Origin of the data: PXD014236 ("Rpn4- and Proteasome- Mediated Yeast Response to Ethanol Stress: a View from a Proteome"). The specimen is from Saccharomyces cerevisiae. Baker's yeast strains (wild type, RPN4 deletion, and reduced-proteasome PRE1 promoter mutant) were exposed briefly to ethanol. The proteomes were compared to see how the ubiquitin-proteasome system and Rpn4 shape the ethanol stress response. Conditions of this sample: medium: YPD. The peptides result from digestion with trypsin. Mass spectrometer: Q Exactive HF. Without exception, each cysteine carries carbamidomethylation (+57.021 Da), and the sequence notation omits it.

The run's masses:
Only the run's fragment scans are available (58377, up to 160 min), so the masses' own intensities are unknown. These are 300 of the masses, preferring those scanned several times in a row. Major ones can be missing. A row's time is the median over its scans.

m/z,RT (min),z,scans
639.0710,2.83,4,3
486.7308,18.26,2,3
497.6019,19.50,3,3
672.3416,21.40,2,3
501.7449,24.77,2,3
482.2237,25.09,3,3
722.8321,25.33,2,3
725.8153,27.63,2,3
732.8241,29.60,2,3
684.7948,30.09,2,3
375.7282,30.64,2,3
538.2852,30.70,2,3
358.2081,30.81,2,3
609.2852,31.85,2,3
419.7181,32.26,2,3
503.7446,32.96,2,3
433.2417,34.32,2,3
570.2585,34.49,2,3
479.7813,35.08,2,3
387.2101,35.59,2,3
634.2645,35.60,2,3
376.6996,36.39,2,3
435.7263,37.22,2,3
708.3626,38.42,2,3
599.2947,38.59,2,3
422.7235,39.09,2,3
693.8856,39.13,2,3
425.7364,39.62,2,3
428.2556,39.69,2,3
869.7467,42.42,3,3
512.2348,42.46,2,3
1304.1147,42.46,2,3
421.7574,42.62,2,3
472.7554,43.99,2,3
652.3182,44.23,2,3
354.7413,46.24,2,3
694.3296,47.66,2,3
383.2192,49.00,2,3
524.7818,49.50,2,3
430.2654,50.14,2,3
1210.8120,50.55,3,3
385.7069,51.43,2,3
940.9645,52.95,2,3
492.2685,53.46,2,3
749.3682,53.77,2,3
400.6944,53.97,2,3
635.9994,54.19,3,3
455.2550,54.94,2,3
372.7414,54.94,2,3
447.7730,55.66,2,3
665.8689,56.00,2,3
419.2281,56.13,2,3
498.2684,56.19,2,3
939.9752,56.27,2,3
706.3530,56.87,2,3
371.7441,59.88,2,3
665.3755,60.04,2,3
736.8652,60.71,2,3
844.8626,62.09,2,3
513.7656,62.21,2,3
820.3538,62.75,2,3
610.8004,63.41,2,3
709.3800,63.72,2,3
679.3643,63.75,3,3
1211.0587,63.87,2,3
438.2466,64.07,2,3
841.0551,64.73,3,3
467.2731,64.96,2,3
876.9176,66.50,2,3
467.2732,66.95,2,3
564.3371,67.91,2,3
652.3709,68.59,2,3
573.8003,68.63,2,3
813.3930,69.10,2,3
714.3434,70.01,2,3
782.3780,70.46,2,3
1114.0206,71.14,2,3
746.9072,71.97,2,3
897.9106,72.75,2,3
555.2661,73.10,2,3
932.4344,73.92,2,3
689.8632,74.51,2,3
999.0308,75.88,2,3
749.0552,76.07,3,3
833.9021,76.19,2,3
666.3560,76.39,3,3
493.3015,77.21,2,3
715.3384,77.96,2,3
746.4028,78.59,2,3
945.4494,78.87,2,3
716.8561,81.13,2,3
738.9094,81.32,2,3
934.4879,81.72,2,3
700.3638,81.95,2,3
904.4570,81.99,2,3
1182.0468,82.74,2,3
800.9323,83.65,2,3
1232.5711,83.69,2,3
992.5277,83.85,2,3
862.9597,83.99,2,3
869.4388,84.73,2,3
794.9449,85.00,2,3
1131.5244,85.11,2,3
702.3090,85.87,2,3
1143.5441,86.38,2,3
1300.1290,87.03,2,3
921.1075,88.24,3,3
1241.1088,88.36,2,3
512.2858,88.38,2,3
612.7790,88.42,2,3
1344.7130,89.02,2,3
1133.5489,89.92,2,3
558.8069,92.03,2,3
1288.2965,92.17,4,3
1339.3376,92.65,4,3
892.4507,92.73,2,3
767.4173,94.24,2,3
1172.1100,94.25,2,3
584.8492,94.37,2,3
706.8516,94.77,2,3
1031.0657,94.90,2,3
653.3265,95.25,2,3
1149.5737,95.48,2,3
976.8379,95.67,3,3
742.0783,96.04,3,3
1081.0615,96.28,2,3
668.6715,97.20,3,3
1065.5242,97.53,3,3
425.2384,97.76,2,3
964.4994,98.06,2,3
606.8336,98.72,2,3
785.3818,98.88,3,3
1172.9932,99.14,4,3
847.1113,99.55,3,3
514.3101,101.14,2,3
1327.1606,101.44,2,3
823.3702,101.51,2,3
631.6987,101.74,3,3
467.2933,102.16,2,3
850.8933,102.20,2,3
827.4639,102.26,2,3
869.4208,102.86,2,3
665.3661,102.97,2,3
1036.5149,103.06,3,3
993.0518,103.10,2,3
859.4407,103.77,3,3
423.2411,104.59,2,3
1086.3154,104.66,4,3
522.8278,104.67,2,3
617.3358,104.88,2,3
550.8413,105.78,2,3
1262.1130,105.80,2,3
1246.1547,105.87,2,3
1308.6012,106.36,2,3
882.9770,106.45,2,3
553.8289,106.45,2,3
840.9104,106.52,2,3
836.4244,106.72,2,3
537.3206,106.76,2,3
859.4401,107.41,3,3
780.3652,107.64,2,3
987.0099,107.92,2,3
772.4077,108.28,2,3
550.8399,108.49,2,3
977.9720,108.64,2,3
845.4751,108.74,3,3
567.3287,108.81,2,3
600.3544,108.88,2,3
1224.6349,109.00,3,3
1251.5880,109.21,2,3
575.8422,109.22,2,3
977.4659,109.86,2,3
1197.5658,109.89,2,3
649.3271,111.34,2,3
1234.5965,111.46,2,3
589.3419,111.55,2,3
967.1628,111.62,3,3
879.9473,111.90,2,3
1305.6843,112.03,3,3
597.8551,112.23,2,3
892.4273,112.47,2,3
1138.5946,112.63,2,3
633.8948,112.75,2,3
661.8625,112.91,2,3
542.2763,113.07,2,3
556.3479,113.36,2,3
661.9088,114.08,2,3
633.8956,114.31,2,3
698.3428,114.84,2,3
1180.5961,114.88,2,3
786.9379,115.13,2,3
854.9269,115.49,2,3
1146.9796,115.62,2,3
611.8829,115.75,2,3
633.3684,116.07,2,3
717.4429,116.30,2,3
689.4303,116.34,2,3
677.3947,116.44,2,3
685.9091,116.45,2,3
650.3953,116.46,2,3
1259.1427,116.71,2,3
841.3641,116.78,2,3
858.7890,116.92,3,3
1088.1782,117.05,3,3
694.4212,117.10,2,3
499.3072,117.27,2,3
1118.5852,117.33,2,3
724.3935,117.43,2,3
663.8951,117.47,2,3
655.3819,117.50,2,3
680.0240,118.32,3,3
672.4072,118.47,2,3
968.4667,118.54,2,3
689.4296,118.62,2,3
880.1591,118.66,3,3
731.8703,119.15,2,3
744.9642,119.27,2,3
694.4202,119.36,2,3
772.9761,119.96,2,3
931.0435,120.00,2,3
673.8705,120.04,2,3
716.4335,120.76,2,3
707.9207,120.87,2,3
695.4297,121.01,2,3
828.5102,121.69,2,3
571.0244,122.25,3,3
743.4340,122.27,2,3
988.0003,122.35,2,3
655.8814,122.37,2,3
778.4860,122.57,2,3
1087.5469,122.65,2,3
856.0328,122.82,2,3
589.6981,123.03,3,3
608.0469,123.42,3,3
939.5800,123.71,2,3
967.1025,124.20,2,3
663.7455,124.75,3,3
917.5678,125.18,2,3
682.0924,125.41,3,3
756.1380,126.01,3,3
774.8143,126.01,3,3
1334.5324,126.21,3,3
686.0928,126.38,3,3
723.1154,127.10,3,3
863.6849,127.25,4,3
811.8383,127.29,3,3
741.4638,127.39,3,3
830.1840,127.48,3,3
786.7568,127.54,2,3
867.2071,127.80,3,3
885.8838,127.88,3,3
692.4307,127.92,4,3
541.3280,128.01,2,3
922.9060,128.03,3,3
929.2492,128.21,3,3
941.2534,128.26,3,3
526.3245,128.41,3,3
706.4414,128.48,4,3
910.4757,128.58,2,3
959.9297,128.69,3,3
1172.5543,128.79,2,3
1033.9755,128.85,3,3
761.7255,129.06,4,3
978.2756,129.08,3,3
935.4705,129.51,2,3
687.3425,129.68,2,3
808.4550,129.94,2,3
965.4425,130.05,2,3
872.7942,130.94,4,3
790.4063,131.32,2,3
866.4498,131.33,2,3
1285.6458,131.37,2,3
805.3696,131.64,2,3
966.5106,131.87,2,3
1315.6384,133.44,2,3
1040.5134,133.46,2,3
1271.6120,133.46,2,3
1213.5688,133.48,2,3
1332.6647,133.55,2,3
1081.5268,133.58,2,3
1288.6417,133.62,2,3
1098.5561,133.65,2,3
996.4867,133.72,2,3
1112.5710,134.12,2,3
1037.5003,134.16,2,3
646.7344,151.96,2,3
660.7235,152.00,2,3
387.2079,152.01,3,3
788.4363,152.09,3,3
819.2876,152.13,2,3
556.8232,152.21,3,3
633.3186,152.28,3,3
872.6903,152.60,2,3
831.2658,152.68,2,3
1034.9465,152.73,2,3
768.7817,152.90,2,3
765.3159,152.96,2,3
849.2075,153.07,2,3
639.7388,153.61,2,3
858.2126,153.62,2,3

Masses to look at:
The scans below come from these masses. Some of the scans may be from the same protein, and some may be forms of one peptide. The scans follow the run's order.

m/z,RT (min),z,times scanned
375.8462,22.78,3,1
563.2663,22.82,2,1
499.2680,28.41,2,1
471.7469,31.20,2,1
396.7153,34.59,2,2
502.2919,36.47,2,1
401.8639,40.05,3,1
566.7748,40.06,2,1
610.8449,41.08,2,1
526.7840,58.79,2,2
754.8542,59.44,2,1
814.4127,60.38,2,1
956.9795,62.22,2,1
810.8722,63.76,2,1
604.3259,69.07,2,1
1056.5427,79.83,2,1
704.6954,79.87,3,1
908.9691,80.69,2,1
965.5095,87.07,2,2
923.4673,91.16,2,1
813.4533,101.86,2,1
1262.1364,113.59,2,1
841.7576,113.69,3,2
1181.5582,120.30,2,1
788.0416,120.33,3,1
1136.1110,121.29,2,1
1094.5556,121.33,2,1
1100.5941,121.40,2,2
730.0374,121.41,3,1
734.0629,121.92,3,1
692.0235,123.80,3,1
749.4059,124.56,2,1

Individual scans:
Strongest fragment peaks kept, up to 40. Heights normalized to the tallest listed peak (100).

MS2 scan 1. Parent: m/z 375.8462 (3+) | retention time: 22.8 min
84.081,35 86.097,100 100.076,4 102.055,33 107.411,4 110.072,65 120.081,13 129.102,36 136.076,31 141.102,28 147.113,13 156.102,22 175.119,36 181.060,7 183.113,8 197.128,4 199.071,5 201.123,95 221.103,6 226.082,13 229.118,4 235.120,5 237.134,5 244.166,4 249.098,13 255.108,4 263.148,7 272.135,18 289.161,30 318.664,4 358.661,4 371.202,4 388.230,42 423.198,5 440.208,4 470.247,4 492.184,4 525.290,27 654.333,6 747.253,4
Candidate sequences:
  DIENEHVNR (0.99)
Source protein: Resistance to glucose repression protein 1 (REG1, Q00816)
Ion assignments:
y1	175.119
y2	289.161
y3	388.230
y4	525.290
y4 2+	263.148
y5	654.333
b2	229.118
y2-NH3	272.135
y3-NH3	371.202
y5-H2O 2+	318.664
y7-H2O 2+	440.208
a2	201.123
HV internal	237.134
imm. L/I	86.097
imm. E	102.055
imm. H	110.072

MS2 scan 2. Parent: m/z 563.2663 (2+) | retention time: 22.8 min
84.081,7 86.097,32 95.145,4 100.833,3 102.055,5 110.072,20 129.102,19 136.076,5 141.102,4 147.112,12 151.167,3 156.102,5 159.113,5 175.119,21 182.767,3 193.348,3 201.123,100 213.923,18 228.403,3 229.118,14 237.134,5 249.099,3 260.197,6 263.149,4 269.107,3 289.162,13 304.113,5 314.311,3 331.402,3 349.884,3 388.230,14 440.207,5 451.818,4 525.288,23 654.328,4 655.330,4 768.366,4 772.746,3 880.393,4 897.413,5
The same neutral mass as scan 1, in a different charge state and at about the same time. The peaks in common include that scan's b2, y1, y2, y3, y4, y4 2+ and y5.
Candidate sequences:
  DIENEHVNR (0.99)
Source protein: Resistance to glucose repression protein 1 (REG1, Q00816)
Ion assignments:
y1	175.119
y2	289.162
y3	388.230
y4	525.288
y4 2+	263.149
y5	654.328
y6	768.366
y7	897.413
b2	229.118
y7-NH3	880.393
y7-H2O 2+	440.207
a2	201.123
HV internal	237.134
imm. L/I	86.097
imm. E	102.055
imm. H	110.072

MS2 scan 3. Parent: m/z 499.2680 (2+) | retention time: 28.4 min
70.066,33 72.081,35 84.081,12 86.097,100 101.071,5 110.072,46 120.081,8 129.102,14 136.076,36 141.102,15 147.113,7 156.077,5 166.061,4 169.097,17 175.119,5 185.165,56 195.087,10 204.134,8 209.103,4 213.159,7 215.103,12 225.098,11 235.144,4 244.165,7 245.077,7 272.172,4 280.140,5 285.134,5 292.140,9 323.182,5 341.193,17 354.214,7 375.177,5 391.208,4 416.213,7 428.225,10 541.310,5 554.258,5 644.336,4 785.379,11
Candidate sequences:
  LVDELSHGK (0.99)
Source protein: 1-(5-phosphoribosyl)-5-[(5-phosphoribosylamino)methylideneamino] imidazole-4-carboxamide isomerase (HIS6, P40545)
Ion assignments:
y1	147.113
y2	204.134
y3	341.193
y4	428.225
y5	541.310
y7	785.379
b2	213.159
y1-H2O	129.102
y3-H2O	323.182
a2	185.165
HG internal	195.087
VD internal	215.103
SH internal	225.098
DE internal	245.077
imm. V	72.081
imm. K-NH3	84.081
imm. L/I	86.097
imm. H	110.072

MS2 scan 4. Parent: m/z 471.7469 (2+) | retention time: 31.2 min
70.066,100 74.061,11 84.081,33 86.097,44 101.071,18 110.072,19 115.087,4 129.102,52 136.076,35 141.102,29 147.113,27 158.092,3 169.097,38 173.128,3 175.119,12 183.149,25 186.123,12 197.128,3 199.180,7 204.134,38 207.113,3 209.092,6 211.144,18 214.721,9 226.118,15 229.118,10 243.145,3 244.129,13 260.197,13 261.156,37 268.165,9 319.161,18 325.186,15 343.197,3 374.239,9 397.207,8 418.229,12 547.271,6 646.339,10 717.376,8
Candidate sequences:
  GAPAVEVDGK (0.99)
Source protein: Ribosome-associated complex subunit SSZ1 (SSZ1, P38788)
Ion assignments:
y1	147.113
y2	204.134
y3	319.161
y4	418.229
y5	547.271
y6	646.339
y7	717.376
b3	226.118
y1-H2O	129.102
y2-H2O	186.123
a2	101.071
PAV internal	268.165
PAVE internal	397.207
imm. P	70.066
imm. K-NH3	84.081

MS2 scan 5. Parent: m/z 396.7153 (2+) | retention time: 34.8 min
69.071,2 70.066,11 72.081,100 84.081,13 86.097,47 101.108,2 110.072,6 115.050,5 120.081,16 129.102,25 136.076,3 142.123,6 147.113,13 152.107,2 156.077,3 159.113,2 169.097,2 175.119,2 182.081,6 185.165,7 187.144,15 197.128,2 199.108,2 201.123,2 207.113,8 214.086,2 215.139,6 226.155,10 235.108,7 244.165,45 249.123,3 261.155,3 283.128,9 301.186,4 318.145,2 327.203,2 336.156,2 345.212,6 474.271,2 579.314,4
Candidate sequences:
  GGVSFTPK (0.99)
Source protein: Ribosome-associated complex subunit SSZ1 (SSZ1, P38788)
Ion assignments:
y1	147.113
y2	244.165
y3	345.212
y5	579.314
b2	115.050
y1-H2O	129.102
y2-H2O	226.155
y3-H2O	327.203
y4-H2O	474.271
TP internal	199.108
SF-CO internal	207.113
SF internal	235.108
FT internal	249.123
SFT-H2O internal	318.145
SFT internal	336.156
imm. P	70.066
imm. V	72.081
imm. K-NH3	84.081
imm. K	101.108
imm. F	120.081

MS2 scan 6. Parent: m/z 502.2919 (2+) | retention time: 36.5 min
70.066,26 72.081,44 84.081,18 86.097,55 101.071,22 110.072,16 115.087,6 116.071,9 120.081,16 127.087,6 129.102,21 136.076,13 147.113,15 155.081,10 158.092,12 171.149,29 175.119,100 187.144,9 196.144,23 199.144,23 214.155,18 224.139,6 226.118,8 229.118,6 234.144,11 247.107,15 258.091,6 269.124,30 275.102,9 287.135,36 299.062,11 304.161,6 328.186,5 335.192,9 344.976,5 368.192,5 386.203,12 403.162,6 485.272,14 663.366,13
Candidate sequences:
  QIVGGTLTSK (0.90)
Source protein: 1-(5-phosphoribosyl)-5-[(5-phosphoribosylamino)methylideneamino] imidazole-4-carboxamide isomerase (HIS6, P40545)
Ion assignments:
y1	147.113
y2	234.144
y3	335.192
y7	663.366
y1-H2O	129.102
b2-H2O	224.139
a1	101.071
a2	214.155
imm. V	72.081
imm. K-NH3	84.081
imm. L/I	86.097

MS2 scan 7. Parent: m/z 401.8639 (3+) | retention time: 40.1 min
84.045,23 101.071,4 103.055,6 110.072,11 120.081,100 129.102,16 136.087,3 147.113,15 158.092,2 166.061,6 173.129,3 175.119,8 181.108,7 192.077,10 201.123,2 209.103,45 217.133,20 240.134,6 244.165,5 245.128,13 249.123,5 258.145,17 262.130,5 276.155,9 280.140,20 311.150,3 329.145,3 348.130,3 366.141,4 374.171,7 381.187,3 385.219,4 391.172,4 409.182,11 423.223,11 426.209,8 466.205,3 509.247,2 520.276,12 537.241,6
Candidate sequences:
  AHAEQFPFEK (0.99)
Source protein: Ribosome-associated complex subunit SSZ1 (SSZ1, P38788)
Ion assignments:
y1	147.113
y2	276.155
y3	423.223
y4	520.276
b2	209.103
b3	280.140
b4	409.182
b5	537.241
y1-H2O	129.102
y2-H2O	258.145
b3-H2O	262.130
b4-H2O	391.172
a2	181.108
a4	381.187
a5	509.247
FP-CO internal	217.133
FP internal	245.128
AEQ internal	329.145
PFE internal	374.171
HAEQ internal	466.205
imm. E-H2O	84.045
imm. Q	101.071
imm. H	110.072
imm. F	120.081

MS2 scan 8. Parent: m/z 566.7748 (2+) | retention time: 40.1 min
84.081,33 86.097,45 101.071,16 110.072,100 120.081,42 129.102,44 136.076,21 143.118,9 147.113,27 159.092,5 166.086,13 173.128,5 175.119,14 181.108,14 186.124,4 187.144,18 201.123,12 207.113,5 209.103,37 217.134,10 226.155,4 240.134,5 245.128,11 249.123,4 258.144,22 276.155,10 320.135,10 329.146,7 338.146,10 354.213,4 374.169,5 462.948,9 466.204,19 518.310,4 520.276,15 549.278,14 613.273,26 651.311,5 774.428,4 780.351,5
Relative to scan 7, the neutral mass is about 71.03 Da lighter. Recurring here: that scan's y1, y2 and y4. Moved by the same mass: that scan's b3 to 209.103 (b2 here), b4 to 338.146 (b3 here), b5 to 466.204 (b4 here).
Candidate sequences:
  HAEQFPFEK (0.99)
Source protein: Ribosome-associated complex subunit SSZ1 (SSZ1, P38788)
Ion assignments:
y1	147.113
y2	276.155
y4	520.276
b2	209.103
b3	338.146
b4	466.204
b5	613.273
y1-H2O	129.102
y2-H2O	258.144
b3-H2O	320.135
a2	181.108
FP-CO internal	217.134
FP internal	245.128
AEQ internal	329.146
PFE internal	374.169
imm. K-NH3	84.081
imm. Q	101.071
imm. H	110.072
imm. F	120.081

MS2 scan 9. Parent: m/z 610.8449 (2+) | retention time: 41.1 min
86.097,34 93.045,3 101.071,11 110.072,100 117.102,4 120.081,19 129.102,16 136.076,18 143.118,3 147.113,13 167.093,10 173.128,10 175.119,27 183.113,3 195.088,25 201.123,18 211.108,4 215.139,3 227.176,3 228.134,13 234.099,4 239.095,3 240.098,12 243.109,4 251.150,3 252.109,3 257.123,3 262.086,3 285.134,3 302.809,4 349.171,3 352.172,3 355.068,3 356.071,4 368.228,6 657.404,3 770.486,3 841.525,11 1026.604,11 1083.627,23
Candidate sequences:
  HGGQALQQLIR (0.99)
Source protein: Ribosome-associated complex subunit SSZ1 (SSZ1, P38788)
Ion assignments:
y1	175.119
y5	657.404
y6	770.486
y7	841.525
y9	1026.604
y10	1083.627
b2	195.088
b3	252.109
b3-H2O	234.099
a2	167.093
LI internal	227.176
GGQ internal	243.109
QQ internal	257.123
imm. L/I	86.097
imm. Q	101.071
imm. H	110.072

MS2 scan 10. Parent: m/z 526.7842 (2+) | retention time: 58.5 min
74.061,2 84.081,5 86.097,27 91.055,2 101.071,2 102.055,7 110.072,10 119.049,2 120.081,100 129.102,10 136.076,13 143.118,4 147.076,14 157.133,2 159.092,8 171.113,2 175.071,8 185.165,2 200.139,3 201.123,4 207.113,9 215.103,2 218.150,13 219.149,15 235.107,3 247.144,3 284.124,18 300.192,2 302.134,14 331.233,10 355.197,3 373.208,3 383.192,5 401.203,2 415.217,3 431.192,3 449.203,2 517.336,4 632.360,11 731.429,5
Candidate sequences:
  SSFVDSVIAK (0.99)
Source protein: Ribosome-associated complex subunit SSZ1 (SSZ1, P38788)
Ion assignments:
y2	218.150
y3	331.233
y5	517.336
y6	632.360
y7	731.429
b2	175.071
y1-H2O	129.102
y2-H2O	200.139
y2-NH3	201.123
a2	147.076
SF-CO internal	207.113
VD internal	215.103
FV-CO internal	219.149
SF internal	235.107
FV internal	247.144
VDS-H2O internal	284.124
SVI internal	300.192
VDS internal	302.134
VDSV internal	401.203
DSVI internal	415.217
SFVD internal	449.203
imm. K-NH3	84.081
imm. L/I	86.097
imm. F	120.081

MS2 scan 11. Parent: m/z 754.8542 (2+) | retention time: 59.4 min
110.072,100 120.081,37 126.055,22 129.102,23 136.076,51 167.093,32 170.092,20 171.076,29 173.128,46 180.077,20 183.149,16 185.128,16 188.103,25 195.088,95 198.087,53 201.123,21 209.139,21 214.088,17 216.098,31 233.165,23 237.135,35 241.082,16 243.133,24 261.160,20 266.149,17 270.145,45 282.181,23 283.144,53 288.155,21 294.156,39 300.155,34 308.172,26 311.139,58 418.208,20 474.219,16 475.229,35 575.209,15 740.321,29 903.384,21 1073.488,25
Candidate sequences:
  QSIEEGNYIGHVY (0.65)
  none of these (0.35)
Source protein: Synaptobrevin homolog YKT6 (YKT6, P36015), if the peptide is right
Ion assignments:
y3	418.208
y4	475.229
b2	216.098
b2-H2O	198.087
b7-H2O	740.321
b8-H2O	903.384
b10-H2O	1073.488
a2	188.103
GHV internal	294.156
IGH internal	308.172
imm. H	110.072
imm. Y	136.076

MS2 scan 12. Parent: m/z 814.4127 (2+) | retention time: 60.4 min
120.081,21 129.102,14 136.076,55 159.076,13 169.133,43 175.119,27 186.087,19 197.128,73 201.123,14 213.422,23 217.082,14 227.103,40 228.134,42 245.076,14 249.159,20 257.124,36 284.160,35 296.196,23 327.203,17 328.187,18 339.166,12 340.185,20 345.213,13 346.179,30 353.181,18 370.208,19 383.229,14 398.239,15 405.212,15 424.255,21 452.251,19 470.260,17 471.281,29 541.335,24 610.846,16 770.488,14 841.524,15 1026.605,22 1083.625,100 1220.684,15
Relative to scan 9, this peptide measures about 407.14 Da heavier. Shared peaks include scan 9's y1, y6, y7, y9 and y10.
Candidate sequences:
  DEYHGGQALQQLIR (0.99)
Source protein: Ribosome-associated complex subunit SSZ1 (SSZ1, P38788)
Ion assignments:
y1	175.119
y6	770.488
y7	841.524
y9	1026.605
y10	1083.625
y11	1220.684
y11 2+	610.846
b2	245.076
a2	217.082
GQA internal	257.124
LQQ internal	370.208
imm. Y	136.076

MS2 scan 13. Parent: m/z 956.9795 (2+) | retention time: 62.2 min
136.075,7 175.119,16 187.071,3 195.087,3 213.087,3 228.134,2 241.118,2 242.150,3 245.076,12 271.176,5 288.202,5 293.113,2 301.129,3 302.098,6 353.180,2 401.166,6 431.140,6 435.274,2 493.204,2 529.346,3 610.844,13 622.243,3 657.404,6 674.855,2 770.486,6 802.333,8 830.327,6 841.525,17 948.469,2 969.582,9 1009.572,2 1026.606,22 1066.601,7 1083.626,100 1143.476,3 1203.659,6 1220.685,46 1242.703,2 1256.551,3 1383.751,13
Compared with scan 12, this peptide measures about 285.13 Da heavier. Recurring here: scan 12's y1, y6, y7, y9, y10, y11 and y11 2+.
Candidate sequences:
  VGEDEYHGGQALQQLIR (0.99)
Source protein: Ribosome-associated complex subunit SSZ1 (SSZ1, P38788)
Ion assignments:
y1	175.119
y2	288.202
y4	529.346
y5	657.404
y6	770.486
y7	841.525
y8	969.582
y9	1026.606
y10	1083.626
y11	1220.685
y11 2+	610.844
y12	1383.751
b4	401.166
b7	830.327
b11	1143.476
b12	1256.551
y2-NH3	271.176
y9-NH3	1009.572
y10-NH3	1066.601
y11-NH3	1203.659
a7	802.333
precursor-NH3 2+	948.469
GE internal	187.071
HG internal	195.087
LQ internal	242.150
ED internal	245.076
EY internal	293.113
YH internal	301.129
GED internal	302.098
GEDE internal	431.140
imm. Y	136.075

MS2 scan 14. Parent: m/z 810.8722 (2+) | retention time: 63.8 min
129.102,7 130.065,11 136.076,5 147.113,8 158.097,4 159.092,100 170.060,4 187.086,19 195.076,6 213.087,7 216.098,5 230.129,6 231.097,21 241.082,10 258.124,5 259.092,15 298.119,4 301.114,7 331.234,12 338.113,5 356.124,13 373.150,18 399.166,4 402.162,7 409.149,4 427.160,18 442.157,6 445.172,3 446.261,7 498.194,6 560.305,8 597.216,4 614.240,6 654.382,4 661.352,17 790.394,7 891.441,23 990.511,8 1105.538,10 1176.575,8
Candidate sequences:
  EEWADVTETNDALK (0.99)
Source protein: Synaptobrevin homolog YKT6 (YKT6, P36015)
Ion assignments:
y1	147.113
y3	331.234
y4	446.261
y5	560.305
y6	661.352
y7	790.394
y8	891.441
y9	990.511
y10	1105.538
y11	1176.575
b2	259.092
b3	445.172
y1-H2O	129.102
b2-H2O	241.082
b3-H2O	427.160
b4-H2O	498.194
a2	231.097
TN internal	216.098
WA-CO internal	230.129
WA internal	258.124
NDA internal	301.114
WAD internal	373.150
TNDA internal	402.162
imm. W	159.092

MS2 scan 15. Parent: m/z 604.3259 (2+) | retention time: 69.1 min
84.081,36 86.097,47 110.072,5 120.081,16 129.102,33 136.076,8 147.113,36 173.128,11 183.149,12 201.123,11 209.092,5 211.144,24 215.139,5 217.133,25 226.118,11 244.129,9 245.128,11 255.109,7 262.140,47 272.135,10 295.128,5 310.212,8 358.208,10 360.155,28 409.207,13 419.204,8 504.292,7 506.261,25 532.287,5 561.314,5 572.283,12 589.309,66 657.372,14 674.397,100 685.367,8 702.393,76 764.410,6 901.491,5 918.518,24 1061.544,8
Candidate sequences:
  RDFIGLPFDK (0.99)
Source protein: Ribosome-associated complex subunit SSZ1 (SSZ1, P38788)
Ion assignments:
y1	147.113
y2	262.140
y3	409.207
y4	506.261
b2	272.135
b3	419.204
b4	532.287
b5	589.309
b6	702.393
b9	1061.544
y1-H2O	129.102
y2-H2O	244.129
b2-NH3	255.109
b5-NH3	572.283
b6-NH3	685.367
a4	504.292
a5	561.314
a6	674.397
LP-CO internal	183.149
LP internal	211.144
PF-CO internal	217.133
PF internal	245.128
PFD internal	360.155
imm. K-NH3	84.081
imm. L/I	86.097
imm. F	120.081

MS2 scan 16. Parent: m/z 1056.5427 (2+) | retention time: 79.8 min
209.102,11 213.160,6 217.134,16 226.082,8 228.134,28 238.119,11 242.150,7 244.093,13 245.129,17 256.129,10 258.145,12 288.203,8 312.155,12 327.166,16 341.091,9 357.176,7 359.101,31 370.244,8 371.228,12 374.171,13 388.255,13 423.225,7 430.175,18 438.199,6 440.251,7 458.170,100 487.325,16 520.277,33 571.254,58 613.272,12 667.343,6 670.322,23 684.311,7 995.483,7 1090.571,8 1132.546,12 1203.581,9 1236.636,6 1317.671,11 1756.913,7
Relative to scan 7, the neutral mass is about 908.50 Da heavier. Recurring here: that scan's y3 and y4. Moved by the same mass: that scan's b4 to 1317.671 (b13 here).
Candidate sequences:
  INEPSAALLAHAEQFPFEK (0.99)
Source protein: Ribosome-associated complex subunit SSZ1 (SSZ1, P38788)
Ion assignments:
y3	423.225
y4	520.277
y5	667.343
y8	995.483
y9	1132.546
y10	1203.581
b2	228.134
b3	357.176
b13	1317.671
y2-H2O	258.145
PSA-H2O internal	238.119
PSA internal	256.129
PSAA internal	327.166
PFE internal	374.171
PSAAL internal	440.251

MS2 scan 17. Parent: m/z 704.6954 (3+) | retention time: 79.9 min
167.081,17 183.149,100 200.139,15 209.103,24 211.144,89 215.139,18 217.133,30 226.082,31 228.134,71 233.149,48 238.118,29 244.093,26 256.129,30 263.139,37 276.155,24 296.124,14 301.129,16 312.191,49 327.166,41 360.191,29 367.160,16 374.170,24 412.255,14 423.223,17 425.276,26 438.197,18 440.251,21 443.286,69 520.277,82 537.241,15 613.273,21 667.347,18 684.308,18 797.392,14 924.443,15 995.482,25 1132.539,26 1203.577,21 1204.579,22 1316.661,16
Same neutral mass as scan 16, in a different charge state and at about the same time. The peaks in common include that scan's b2, y3, y4, y5, y8, y9 and y10.
Candidate sequences:
  INEPSAALLAHAEQFPFEK (0.99)
Source protein: Ribosome-associated complex subunit SSZ1 (SSZ1, P38788)
Ion assignments:
y2	276.155
y3	423.223
y4	520.277
y5	667.347
y7	924.443
y8	995.482
y9	1132.539
y10	1203.577
y11	1316.661
b2	228.134
a2	200.139
PSA-H2O internal	238.118
PSA internal	256.129
PSAA internal	327.166
PFE internal	374.170
PSAAL internal	440.251
y10 13C	1204.579

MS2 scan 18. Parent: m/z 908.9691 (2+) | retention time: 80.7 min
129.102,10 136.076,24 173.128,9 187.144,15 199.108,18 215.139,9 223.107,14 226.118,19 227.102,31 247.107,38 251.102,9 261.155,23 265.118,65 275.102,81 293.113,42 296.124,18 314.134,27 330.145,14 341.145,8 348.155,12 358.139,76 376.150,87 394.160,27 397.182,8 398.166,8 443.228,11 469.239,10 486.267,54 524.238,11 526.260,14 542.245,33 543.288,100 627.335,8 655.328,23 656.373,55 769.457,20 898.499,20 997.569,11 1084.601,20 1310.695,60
Candidate sequences:
  EYTLPESVEILGPQNK (0.99)
Source protein: Ribosome-associated complex subunit SSZ1 (SSZ1, P38788)
Ion assignments:
y2	261.155
y4	486.267
y5	543.288
y6	656.373
y7	769.457
y8	898.499
y9	997.569
y10	1084.601
y12	1310.695
b2	293.113
b3	394.160
y1-H2O	129.102
y4-NH3	469.239
y5-NH3	526.260
b2-H2O	275.102
b3-H2O	376.150
a2	265.118
TL-CO internal	187.144
PE-CO internal	199.108
TL internal	215.139
PQ internal	226.118
PE internal	227.102
PES-H2O internal	296.124
PES internal	314.134
GPQN internal	397.182
PESVE internal	542.245
PESVEI internal	655.328
imm. Y	136.076

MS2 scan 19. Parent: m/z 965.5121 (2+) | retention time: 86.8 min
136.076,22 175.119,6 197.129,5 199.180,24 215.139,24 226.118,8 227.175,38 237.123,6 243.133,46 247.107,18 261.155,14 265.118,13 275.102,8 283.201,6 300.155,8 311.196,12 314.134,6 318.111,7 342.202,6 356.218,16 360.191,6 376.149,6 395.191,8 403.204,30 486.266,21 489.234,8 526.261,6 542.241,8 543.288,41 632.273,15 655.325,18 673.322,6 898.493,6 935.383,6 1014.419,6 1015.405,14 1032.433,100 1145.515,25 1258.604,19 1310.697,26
Relative to scan 18, this peptide measures about 113.09 Da heavier. Recurring here: scan 18's y2, y4, y5, y8 and y12.
Candidate sequences:
  LEYTLPESVEILGPQNK (0.90)
Source protein: Ribosome-associated complex subunit SSZ1 (SSZ1, P38788)
Ion assignments:
y2	261.155
y4	486.266
y5	543.288
y8	898.493
y12	1310.697
b2	243.133
y5-NH3	526.261
b4-H2O	489.234
a2	215.139
PES internal	314.134
VEI internal	342.202
EIL internal	356.218
PESVE internal	542.241
PESVEI internal	655.325
imm. Y	136.076

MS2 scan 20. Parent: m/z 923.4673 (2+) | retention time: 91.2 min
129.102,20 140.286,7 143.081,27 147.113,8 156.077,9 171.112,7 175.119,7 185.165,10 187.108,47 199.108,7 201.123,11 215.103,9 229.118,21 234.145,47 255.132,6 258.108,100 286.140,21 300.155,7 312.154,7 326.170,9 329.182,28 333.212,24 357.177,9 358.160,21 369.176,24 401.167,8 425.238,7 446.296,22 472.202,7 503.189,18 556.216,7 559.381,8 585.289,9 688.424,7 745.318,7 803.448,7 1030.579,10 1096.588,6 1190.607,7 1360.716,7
Candidate sequences:
  AADVEGLCGGIDELLVSK (0.99)
Source protein: 1-(5-phosphoribosyl)-5-[(5-phosphoribosylamino)methylideneamino] imidazole-4-carboxamide isomerase (HIS6, P40545)
Ion assignments:
y1	147.113
y2	234.145
y3	333.212
y4	446.296
y5	559.381
y6	688.424
y7	803.448
y10	1030.579
y11	1190.607
y13	1360.716
b2	143.081
b3	258.108
b4	357.177
y1-H2O	129.102
a4	329.182
GL internal	171.112
VS internal	187.108
VE-CO internal	201.123
DV internal	215.103
VE internal	229.118
ADV internal	286.140
EGL internal	300.155
IDE internal	358.160
DVEG internal	401.167

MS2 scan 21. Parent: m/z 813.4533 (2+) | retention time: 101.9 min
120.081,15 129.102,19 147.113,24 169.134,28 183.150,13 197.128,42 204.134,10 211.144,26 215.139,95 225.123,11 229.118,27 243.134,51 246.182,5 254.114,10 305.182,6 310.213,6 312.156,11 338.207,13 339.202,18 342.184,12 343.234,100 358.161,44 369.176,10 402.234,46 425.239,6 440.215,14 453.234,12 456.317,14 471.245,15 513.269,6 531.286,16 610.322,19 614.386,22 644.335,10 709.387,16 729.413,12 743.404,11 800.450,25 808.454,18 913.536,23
Candidate sequences:
  EILDELIADGTLPVK (0.99)
Source protein: Chromo domain-containing protein 1 (CHD1, P32657)
Ion assignments:
y1	147.113
y2	246.182
y3	343.234
y4	456.317
y6	614.386
y7	729.413
y8	800.450
y9	913.536
b2	243.134
b4	471.245
y1-H2O	129.102
b2-H2O	225.123
b3-H2O	338.207
b4-H2O	453.234
a2	215.139
PV-CO internal	169.134
LP-CO internal	183.150
PV internal	197.128
LP internal	211.144
LD internal	229.118
LPV internal	310.213
LDE internal	358.161

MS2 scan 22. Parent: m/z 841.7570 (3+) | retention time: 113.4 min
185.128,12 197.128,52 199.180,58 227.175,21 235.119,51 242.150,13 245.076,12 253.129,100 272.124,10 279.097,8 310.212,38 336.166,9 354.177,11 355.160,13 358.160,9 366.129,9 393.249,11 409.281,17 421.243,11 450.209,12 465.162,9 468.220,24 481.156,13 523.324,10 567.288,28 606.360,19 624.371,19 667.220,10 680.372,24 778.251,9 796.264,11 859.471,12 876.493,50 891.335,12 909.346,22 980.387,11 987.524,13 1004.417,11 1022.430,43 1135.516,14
Candidate sequences:
  LISDYDADELAEALQPVIVNTPH (0.90)
Source protein: Ribosome-associated complex subunit SSZ1 (SSZ1, P38788)
Ion assignments:
y2	253.129
y3	354.177
y4	468.220
y5	567.288
y6	680.372
y8	876.493
b2	227.175
b9	1022.430
b10	1135.516
y2-H2O	235.119
y3-H2O	336.166
y4-H2O	450.209
y8-NH3	859.471
y9-NH3	987.524
b9-H2O	1004.417
a2	199.180
LA internal	185.128
PV internal	197.128
LQ internal	242.150
DE internal	245.076
AEA internal	272.124
DY internal	279.097
PVI internal	310.212
DEL internal	358.160
SDY internal	366.129
PVIV internal	409.281
DYDA internal	465.162
SDYD internal	481.156
PVIVN internal	523.324
PVIVNT internal	624.371

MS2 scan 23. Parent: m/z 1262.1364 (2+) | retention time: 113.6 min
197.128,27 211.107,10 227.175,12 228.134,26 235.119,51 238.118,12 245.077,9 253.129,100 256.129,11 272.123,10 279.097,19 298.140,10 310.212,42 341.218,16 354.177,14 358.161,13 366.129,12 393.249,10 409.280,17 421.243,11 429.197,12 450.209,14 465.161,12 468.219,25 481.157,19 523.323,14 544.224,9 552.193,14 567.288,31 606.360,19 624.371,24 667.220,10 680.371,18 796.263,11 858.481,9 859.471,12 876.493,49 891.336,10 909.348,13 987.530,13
Same neutral mass as scan 22, in a different charge state and at about the same time. Shared peaks include that scan's b2, y2, y3, y4, y5, y6 and y8.
Candidate sequences:
  LISDYDADELAEALQPVIVNTPH (0.90)
Source protein: Ribosome-associated complex subunit SSZ1 (SSZ1, P38788)
Ion assignments:
y2	253.129
y3	354.177
y4	468.219
y5	567.288
y6	680.371
y8	876.493
b2	227.175
y2-H2O	235.119
y4-H2O	450.209
y8-H2O	858.481
y8-NH3	859.471
y9-NH3	987.530
AEA internal	272.123
PVI internal	310.212
DEL internal	358.161
SDY internal	366.129
PVIV internal	409.280
ADEL internal	429.197
DYDA internal	465.161
SDYD internal	481.157
PVIVN internal	523.323
PVIVNT internal	624.371

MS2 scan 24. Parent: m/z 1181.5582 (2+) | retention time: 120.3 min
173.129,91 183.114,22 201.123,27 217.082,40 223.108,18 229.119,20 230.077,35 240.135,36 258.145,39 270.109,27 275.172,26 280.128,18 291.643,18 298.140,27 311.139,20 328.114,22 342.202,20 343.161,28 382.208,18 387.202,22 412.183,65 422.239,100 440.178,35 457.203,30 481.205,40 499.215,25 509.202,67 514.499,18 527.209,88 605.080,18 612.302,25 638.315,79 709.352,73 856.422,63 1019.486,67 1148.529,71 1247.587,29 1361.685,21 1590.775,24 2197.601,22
Candidate sequences:
  SLGGDNLDTELVEYFASEFQK (0.99)
Source protein: Ribosome-associated complex subunit SSZ1 (SSZ1, P38788)
Ion assignments:
y2	275.172
y3	422.239
y5	638.315
y6	709.352
y7	856.422
y8	1019.486
y9	1148.529
y10	1247.587
y13	1590.775
b2	201.123
b3	258.145
b2-H2O	183.114
b3-H2O	240.135
b5-H2O	412.183
b6-NH3	527.209
a2	173.129
DT internal	217.082
LD internal	229.119
DN internal	230.077
YF internal	311.139
ELV internal	342.202
DNL internal	343.161

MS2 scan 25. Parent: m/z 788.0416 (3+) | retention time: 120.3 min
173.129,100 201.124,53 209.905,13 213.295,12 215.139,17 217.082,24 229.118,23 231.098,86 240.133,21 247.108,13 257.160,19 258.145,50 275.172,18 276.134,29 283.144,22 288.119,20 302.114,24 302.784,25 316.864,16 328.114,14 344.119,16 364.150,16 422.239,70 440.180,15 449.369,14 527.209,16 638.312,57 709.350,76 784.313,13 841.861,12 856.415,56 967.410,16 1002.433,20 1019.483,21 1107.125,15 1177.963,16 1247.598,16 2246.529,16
The same neutral mass as scan 24, at another charge and at about the same time. The peaks in common include scan 24's b3, y2, y3, y5, y6, y7, y8 and y10.
Candidate sequences:
  SLGGDNLDTELVEYFASEFQK (0.99)
Source protein: Ribosome-associated complex subunit SSZ1 (SSZ1, P38788)
Ion assignments:
y2	275.172
y3	422.239
y5	638.312
y6	709.350
y7	856.415
y8	1019.483
y10	1247.598
b2	201.124
b3	258.145
b10	1002.433
y2-H2O	257.160
b3-H2O	240.133
b6-NH3	527.209
a2	173.129
DT internal	217.082
LD internal	229.118
TE internal	231.098
FQ internal	276.134
ASE internal	288.119
GGDN internal	344.119
SEF internal	364.150
EYF internal	440.180

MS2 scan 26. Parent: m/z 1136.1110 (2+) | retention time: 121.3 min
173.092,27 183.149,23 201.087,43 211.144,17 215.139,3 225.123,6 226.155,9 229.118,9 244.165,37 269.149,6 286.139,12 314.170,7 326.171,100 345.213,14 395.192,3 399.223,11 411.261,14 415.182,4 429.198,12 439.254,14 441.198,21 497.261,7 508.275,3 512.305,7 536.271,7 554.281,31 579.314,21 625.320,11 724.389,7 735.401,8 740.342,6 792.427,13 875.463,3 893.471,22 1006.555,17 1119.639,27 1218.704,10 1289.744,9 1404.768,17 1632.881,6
Compared with scan 5, the neutral mass is about 1478.79 Da heavier. Shared peaks include scan 5's y2, y3 and y5.
Candidate sequences:
  AELDPLDIDAVLLTGGVSFTPK (0.99)
Source protein: Ribosome-associated complex subunit SSZ1 (SSZ1, P38788)
Ion assignments:
y2	244.165
y3	345.213
y5	579.314
y7	735.401
y8	792.427
y9	893.471
y10	1006.555
y11	1119.639
y12	1218.704
y13	1289.744
y14	1404.768
y16	1632.881
b2	201.087
b3	314.170
b4	429.198
y2-H2O	226.155
y9-H2O	875.463
a2	173.092
PL-CO internal	183.149
PL internal	211.144
LT internal	215.139
LD internal	229.118
DAV internal	286.139
LDP internal	326.171
IDAV internal	399.223
DIDA internal	415.182
LDPL internal	439.254
DPLD internal	441.198
PLDID internal	554.281
PLDIDA internal	625.320

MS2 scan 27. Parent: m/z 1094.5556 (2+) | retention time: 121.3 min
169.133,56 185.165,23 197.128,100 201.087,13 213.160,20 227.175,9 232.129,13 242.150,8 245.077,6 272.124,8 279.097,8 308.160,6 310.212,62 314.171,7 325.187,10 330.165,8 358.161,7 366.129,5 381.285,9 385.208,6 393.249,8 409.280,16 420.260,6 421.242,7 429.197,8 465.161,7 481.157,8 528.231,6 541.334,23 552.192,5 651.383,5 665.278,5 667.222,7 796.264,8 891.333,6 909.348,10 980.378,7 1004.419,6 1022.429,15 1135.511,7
Relative to scan 22, the neutral mass is about 335.15 Da lighter. Shared peaks include scan 22's b2, b9 and b10. Shifted by that mass: scan 22's y5 to 232.129 (y2 here), y8 to 541.334 (y5 here).
Candidate sequences:
  LISDYDADELAEALQPVIVN (0.90)
Source protein: Ribosome-associated complex subunit SSZ1 (SSZ1, P38788)
Ion assignments:
y2	232.129
y5	541.334
b2	227.175
b9	1022.429
b10	1135.511
b9-H2O	1004.419

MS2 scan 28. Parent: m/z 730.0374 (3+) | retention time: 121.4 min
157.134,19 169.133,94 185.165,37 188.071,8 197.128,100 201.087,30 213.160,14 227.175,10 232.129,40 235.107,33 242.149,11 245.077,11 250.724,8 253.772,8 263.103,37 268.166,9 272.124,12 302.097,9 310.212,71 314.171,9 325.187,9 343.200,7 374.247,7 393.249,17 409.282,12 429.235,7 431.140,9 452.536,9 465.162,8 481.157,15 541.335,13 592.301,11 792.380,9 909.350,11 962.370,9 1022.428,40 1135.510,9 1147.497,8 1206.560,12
The same neutral mass as scan 27, at another charge and at about the same time. The peaks in common include scan 27's b2, b9, b10, y2 and y5.
Candidate sequences:
  LISDYDADELAEALQPVIVN (0.90)
Source protein: Ribosome-associated complex subunit SSZ1 (SSZ1, P38788)
Ion assignments:
y2	232.129
y5	541.335
b2	227.175
b4	429.235
b5	592.301
b9	1022.428
b10	1135.510
b11	1206.560

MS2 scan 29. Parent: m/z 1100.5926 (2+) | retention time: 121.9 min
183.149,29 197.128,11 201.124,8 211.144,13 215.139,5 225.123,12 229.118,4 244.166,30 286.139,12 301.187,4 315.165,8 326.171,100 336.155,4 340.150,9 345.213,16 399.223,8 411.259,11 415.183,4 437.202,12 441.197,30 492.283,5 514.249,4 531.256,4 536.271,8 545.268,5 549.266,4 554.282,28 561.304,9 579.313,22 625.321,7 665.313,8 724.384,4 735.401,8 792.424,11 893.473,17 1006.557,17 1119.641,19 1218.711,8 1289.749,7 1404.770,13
Compared with scan 26, this peptide measures about 71.04 Da lighter. Shared peaks include that scan's y7, y8, y9, y10, y11, y12, y13 and y14.
Candidate sequences:
  ELDPLDIDAVLLTGGVSFTPK (0.99)
Source protein: Ribosome-associated complex subunit SSZ1 (SSZ1, P38788)
Ion assignments:
y2	244.166
y3	345.213
y4	492.283
y5	579.313
y7	735.401
y8	792.424
y9	893.473
y10	1006.557
y11	1119.641
y12	1218.711
y13	1289.749
y14	1404.770
y5-H2O	561.304
b2-H2O	225.123
b3-H2O	340.150
b4-H2O	437.202
b6-H2O	665.313
a2	215.139
PL-CO internal	183.149
LD-CO internal	201.124
PL internal	211.144
LD internal	229.118
DAV internal	286.139
TGGV internal	315.165
LDP internal	326.171
SFT internal	336.155
IDAV internal	399.223
DIDA internal	415.183
DPLD internal	441.197
PLDID internal	554.282
PLDIDA internal	625.321

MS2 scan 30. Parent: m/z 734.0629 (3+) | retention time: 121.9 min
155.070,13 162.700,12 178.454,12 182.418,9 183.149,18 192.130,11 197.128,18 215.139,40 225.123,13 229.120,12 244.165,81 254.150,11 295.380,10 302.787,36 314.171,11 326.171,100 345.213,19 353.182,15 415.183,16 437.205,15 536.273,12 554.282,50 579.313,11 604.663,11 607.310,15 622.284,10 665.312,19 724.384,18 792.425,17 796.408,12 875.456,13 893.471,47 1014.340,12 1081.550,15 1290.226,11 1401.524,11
The same neutral mass as scan 29, in a different charge state and at about the same time. Recurring here: scan 29's y2, y3, y5, y8 and y9.
Candidate sequences:
  ELDPLDIDAVLLTGGVSFTPK (0.90)
Source protein: Ribosome-associated complex subunit SSZ1 (SSZ1, P38788)
Ion assignments:
y2	244.165
y3	345.213
y5	579.313
y8	792.425
y9	893.471
b7	796.408
b10	1081.550
y9-H2O	875.456
b2-H2O	225.123
b4-H2O	437.205
b6-H2O	665.312
a2	215.139
LDP internal	326.171
DIDA internal	415.183
PLDID internal	554.282

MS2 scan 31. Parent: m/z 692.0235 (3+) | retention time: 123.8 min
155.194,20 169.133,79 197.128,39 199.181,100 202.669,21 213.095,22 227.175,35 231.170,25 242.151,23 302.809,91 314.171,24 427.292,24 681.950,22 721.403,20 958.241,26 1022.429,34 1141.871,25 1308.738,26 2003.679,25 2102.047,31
Against scan 28, this peptide measures about 114.04 Da lighter. Recurring here: scan 28's b2 and b9. Shifted by that mass: that scan's y5 to 427.292 (y4 here).
Candidate sequences:
  LISDYDADELAEALQPVIV (0.60)
  none of these (0.40)
Source protein: Ribosome-associated complex subunit SSZ1 (SSZ1, P38788), if the peptide is right
Ion assignments:
y2	231.170
y4	427.292
b2	227.175
b9	1022.429
a2	199.181
ELA internal	314.171

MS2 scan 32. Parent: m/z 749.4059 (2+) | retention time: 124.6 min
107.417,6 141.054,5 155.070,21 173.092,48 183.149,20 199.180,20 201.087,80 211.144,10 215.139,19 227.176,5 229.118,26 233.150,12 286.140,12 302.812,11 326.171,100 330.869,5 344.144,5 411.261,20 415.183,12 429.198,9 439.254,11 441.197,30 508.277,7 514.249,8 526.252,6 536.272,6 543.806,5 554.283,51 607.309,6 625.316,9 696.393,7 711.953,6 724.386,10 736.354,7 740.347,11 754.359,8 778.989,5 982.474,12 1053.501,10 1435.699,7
Compared with scan 26, the neutral mass is about 773.41 Da lighter. Shared peaks include scan 26's b2 and b4. Shifted by that mass: that scan's y10 to 233.150 (y2 here).
Candidate sequences:
  AELDPLDIDAVLLT (0.99)
Source protein: Ribosome-associated complex subunit SSZ1 (SSZ1, P38788)
Ion assignments:
y2	233.150
b2	201.087
b4	429.198
b5	526.252
b7	754.359
b9	982.474
b10	1053.501
y2-H2O	215.139
b7-H2O	736.354
a2	173.092
DAV internal	286.140
LDP internal	326.171
DID internal	344.144
DIDA internal	415.183
LDPL internal	439.254
DPLD internal	441.197
PLDID internal	554.283
PLDIDA internal	625.316

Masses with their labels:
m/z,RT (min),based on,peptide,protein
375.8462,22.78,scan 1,DIENEHVNR,REG1
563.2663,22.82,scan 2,DIENEHVNR,REG1
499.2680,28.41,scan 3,LVDELSHGK,HIS6
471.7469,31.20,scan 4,GAPAVEVDGK,SSZ1
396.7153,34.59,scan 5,GGVSFTPK,SSZ1
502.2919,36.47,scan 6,QIVGGTLTSK,HIS6
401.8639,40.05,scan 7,AHAEQFPFEK,SSZ1
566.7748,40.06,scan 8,HAEQFPFEK,SSZ1
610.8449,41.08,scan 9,HGGQALQQLIR,SSZ1
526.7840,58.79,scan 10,SSFVDSVIAK,SSZ1
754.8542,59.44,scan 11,QSIEEGNYIGHVY (uncertain),"YKT6, if the peptide is right"
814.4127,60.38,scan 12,DEYHGGQALQQLIR,SSZ1
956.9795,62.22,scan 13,VGEDEYHGGQALQQLIR,SSZ1
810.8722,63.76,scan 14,EEWADVTETNDALK,YKT6
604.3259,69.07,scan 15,RDFIGLPFDK,SSZ1
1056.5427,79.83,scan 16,INEPSAALLAHAEQFPFEK,SSZ1
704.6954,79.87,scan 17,INEPSAALLAHAEQFPFEK,SSZ1
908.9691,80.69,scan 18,EYTLPESVEILGPQNK,SSZ1
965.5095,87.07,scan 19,LEYTLPESVEILGPQNK,SSZ1
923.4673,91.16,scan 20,AADVEGLCGGIDELLVSK,HIS6
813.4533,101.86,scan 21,EILDELIADGTLPVK,CHD1
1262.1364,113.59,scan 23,LISDYDADELAEALQPVIVNTPH,SSZ1
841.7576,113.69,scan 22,LISDYDADELAEALQPVIVNTPH,SSZ1
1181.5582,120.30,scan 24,SLGGDNLDTELVEYFASEFQK,SSZ1
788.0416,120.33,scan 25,SLGGDNLDTELVEYFASEFQK,SSZ1
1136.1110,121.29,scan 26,AELDPLDIDAVLLTGGVSFTPK,SSZ1
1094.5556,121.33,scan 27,LISDYDADELAEALQPVIVN,SSZ1
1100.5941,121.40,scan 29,ELDPLDIDAVLLTGGVSFTPK,SSZ1
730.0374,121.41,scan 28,LISDYDADELAEALQPVIVN,SSZ1
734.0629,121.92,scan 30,ELDPLDIDAVLLTGGVSFTPK,SSZ1
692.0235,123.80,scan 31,LISDYDADELAEALQPVIV (uncertain),"SSZ1, if the peptide is right"
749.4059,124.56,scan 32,AELDPLDIDAVLLT,SSZ1

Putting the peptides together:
- Scans 3, 6 and 20: 3 peptides of 1-(5-phosphoribosyl)-5-[(5-phosphoribosylamino)methylideneamino] imidazole-4-carboxamide isomerase (HIS6, P40545). These scans cover residues 17-26, 179-196 and 223-231 of its 261 residues.
- Scans 4, 5, 7, 8, 9, 10, 12, 13, 15, 16, 17, 18, 19, 22, 23, 24, 25, 26, 27, 28, 29, 30 and 32: 18 peptides of Ribosome-associated complex subunit SSZ1 (SSZ1, P38788). These scans cover residues 45-61, 71-80, 89-98, 172-190, 226-246, 313-344, 349-365 and 385-407 of its 538 residues. Scan 31 may belong here too.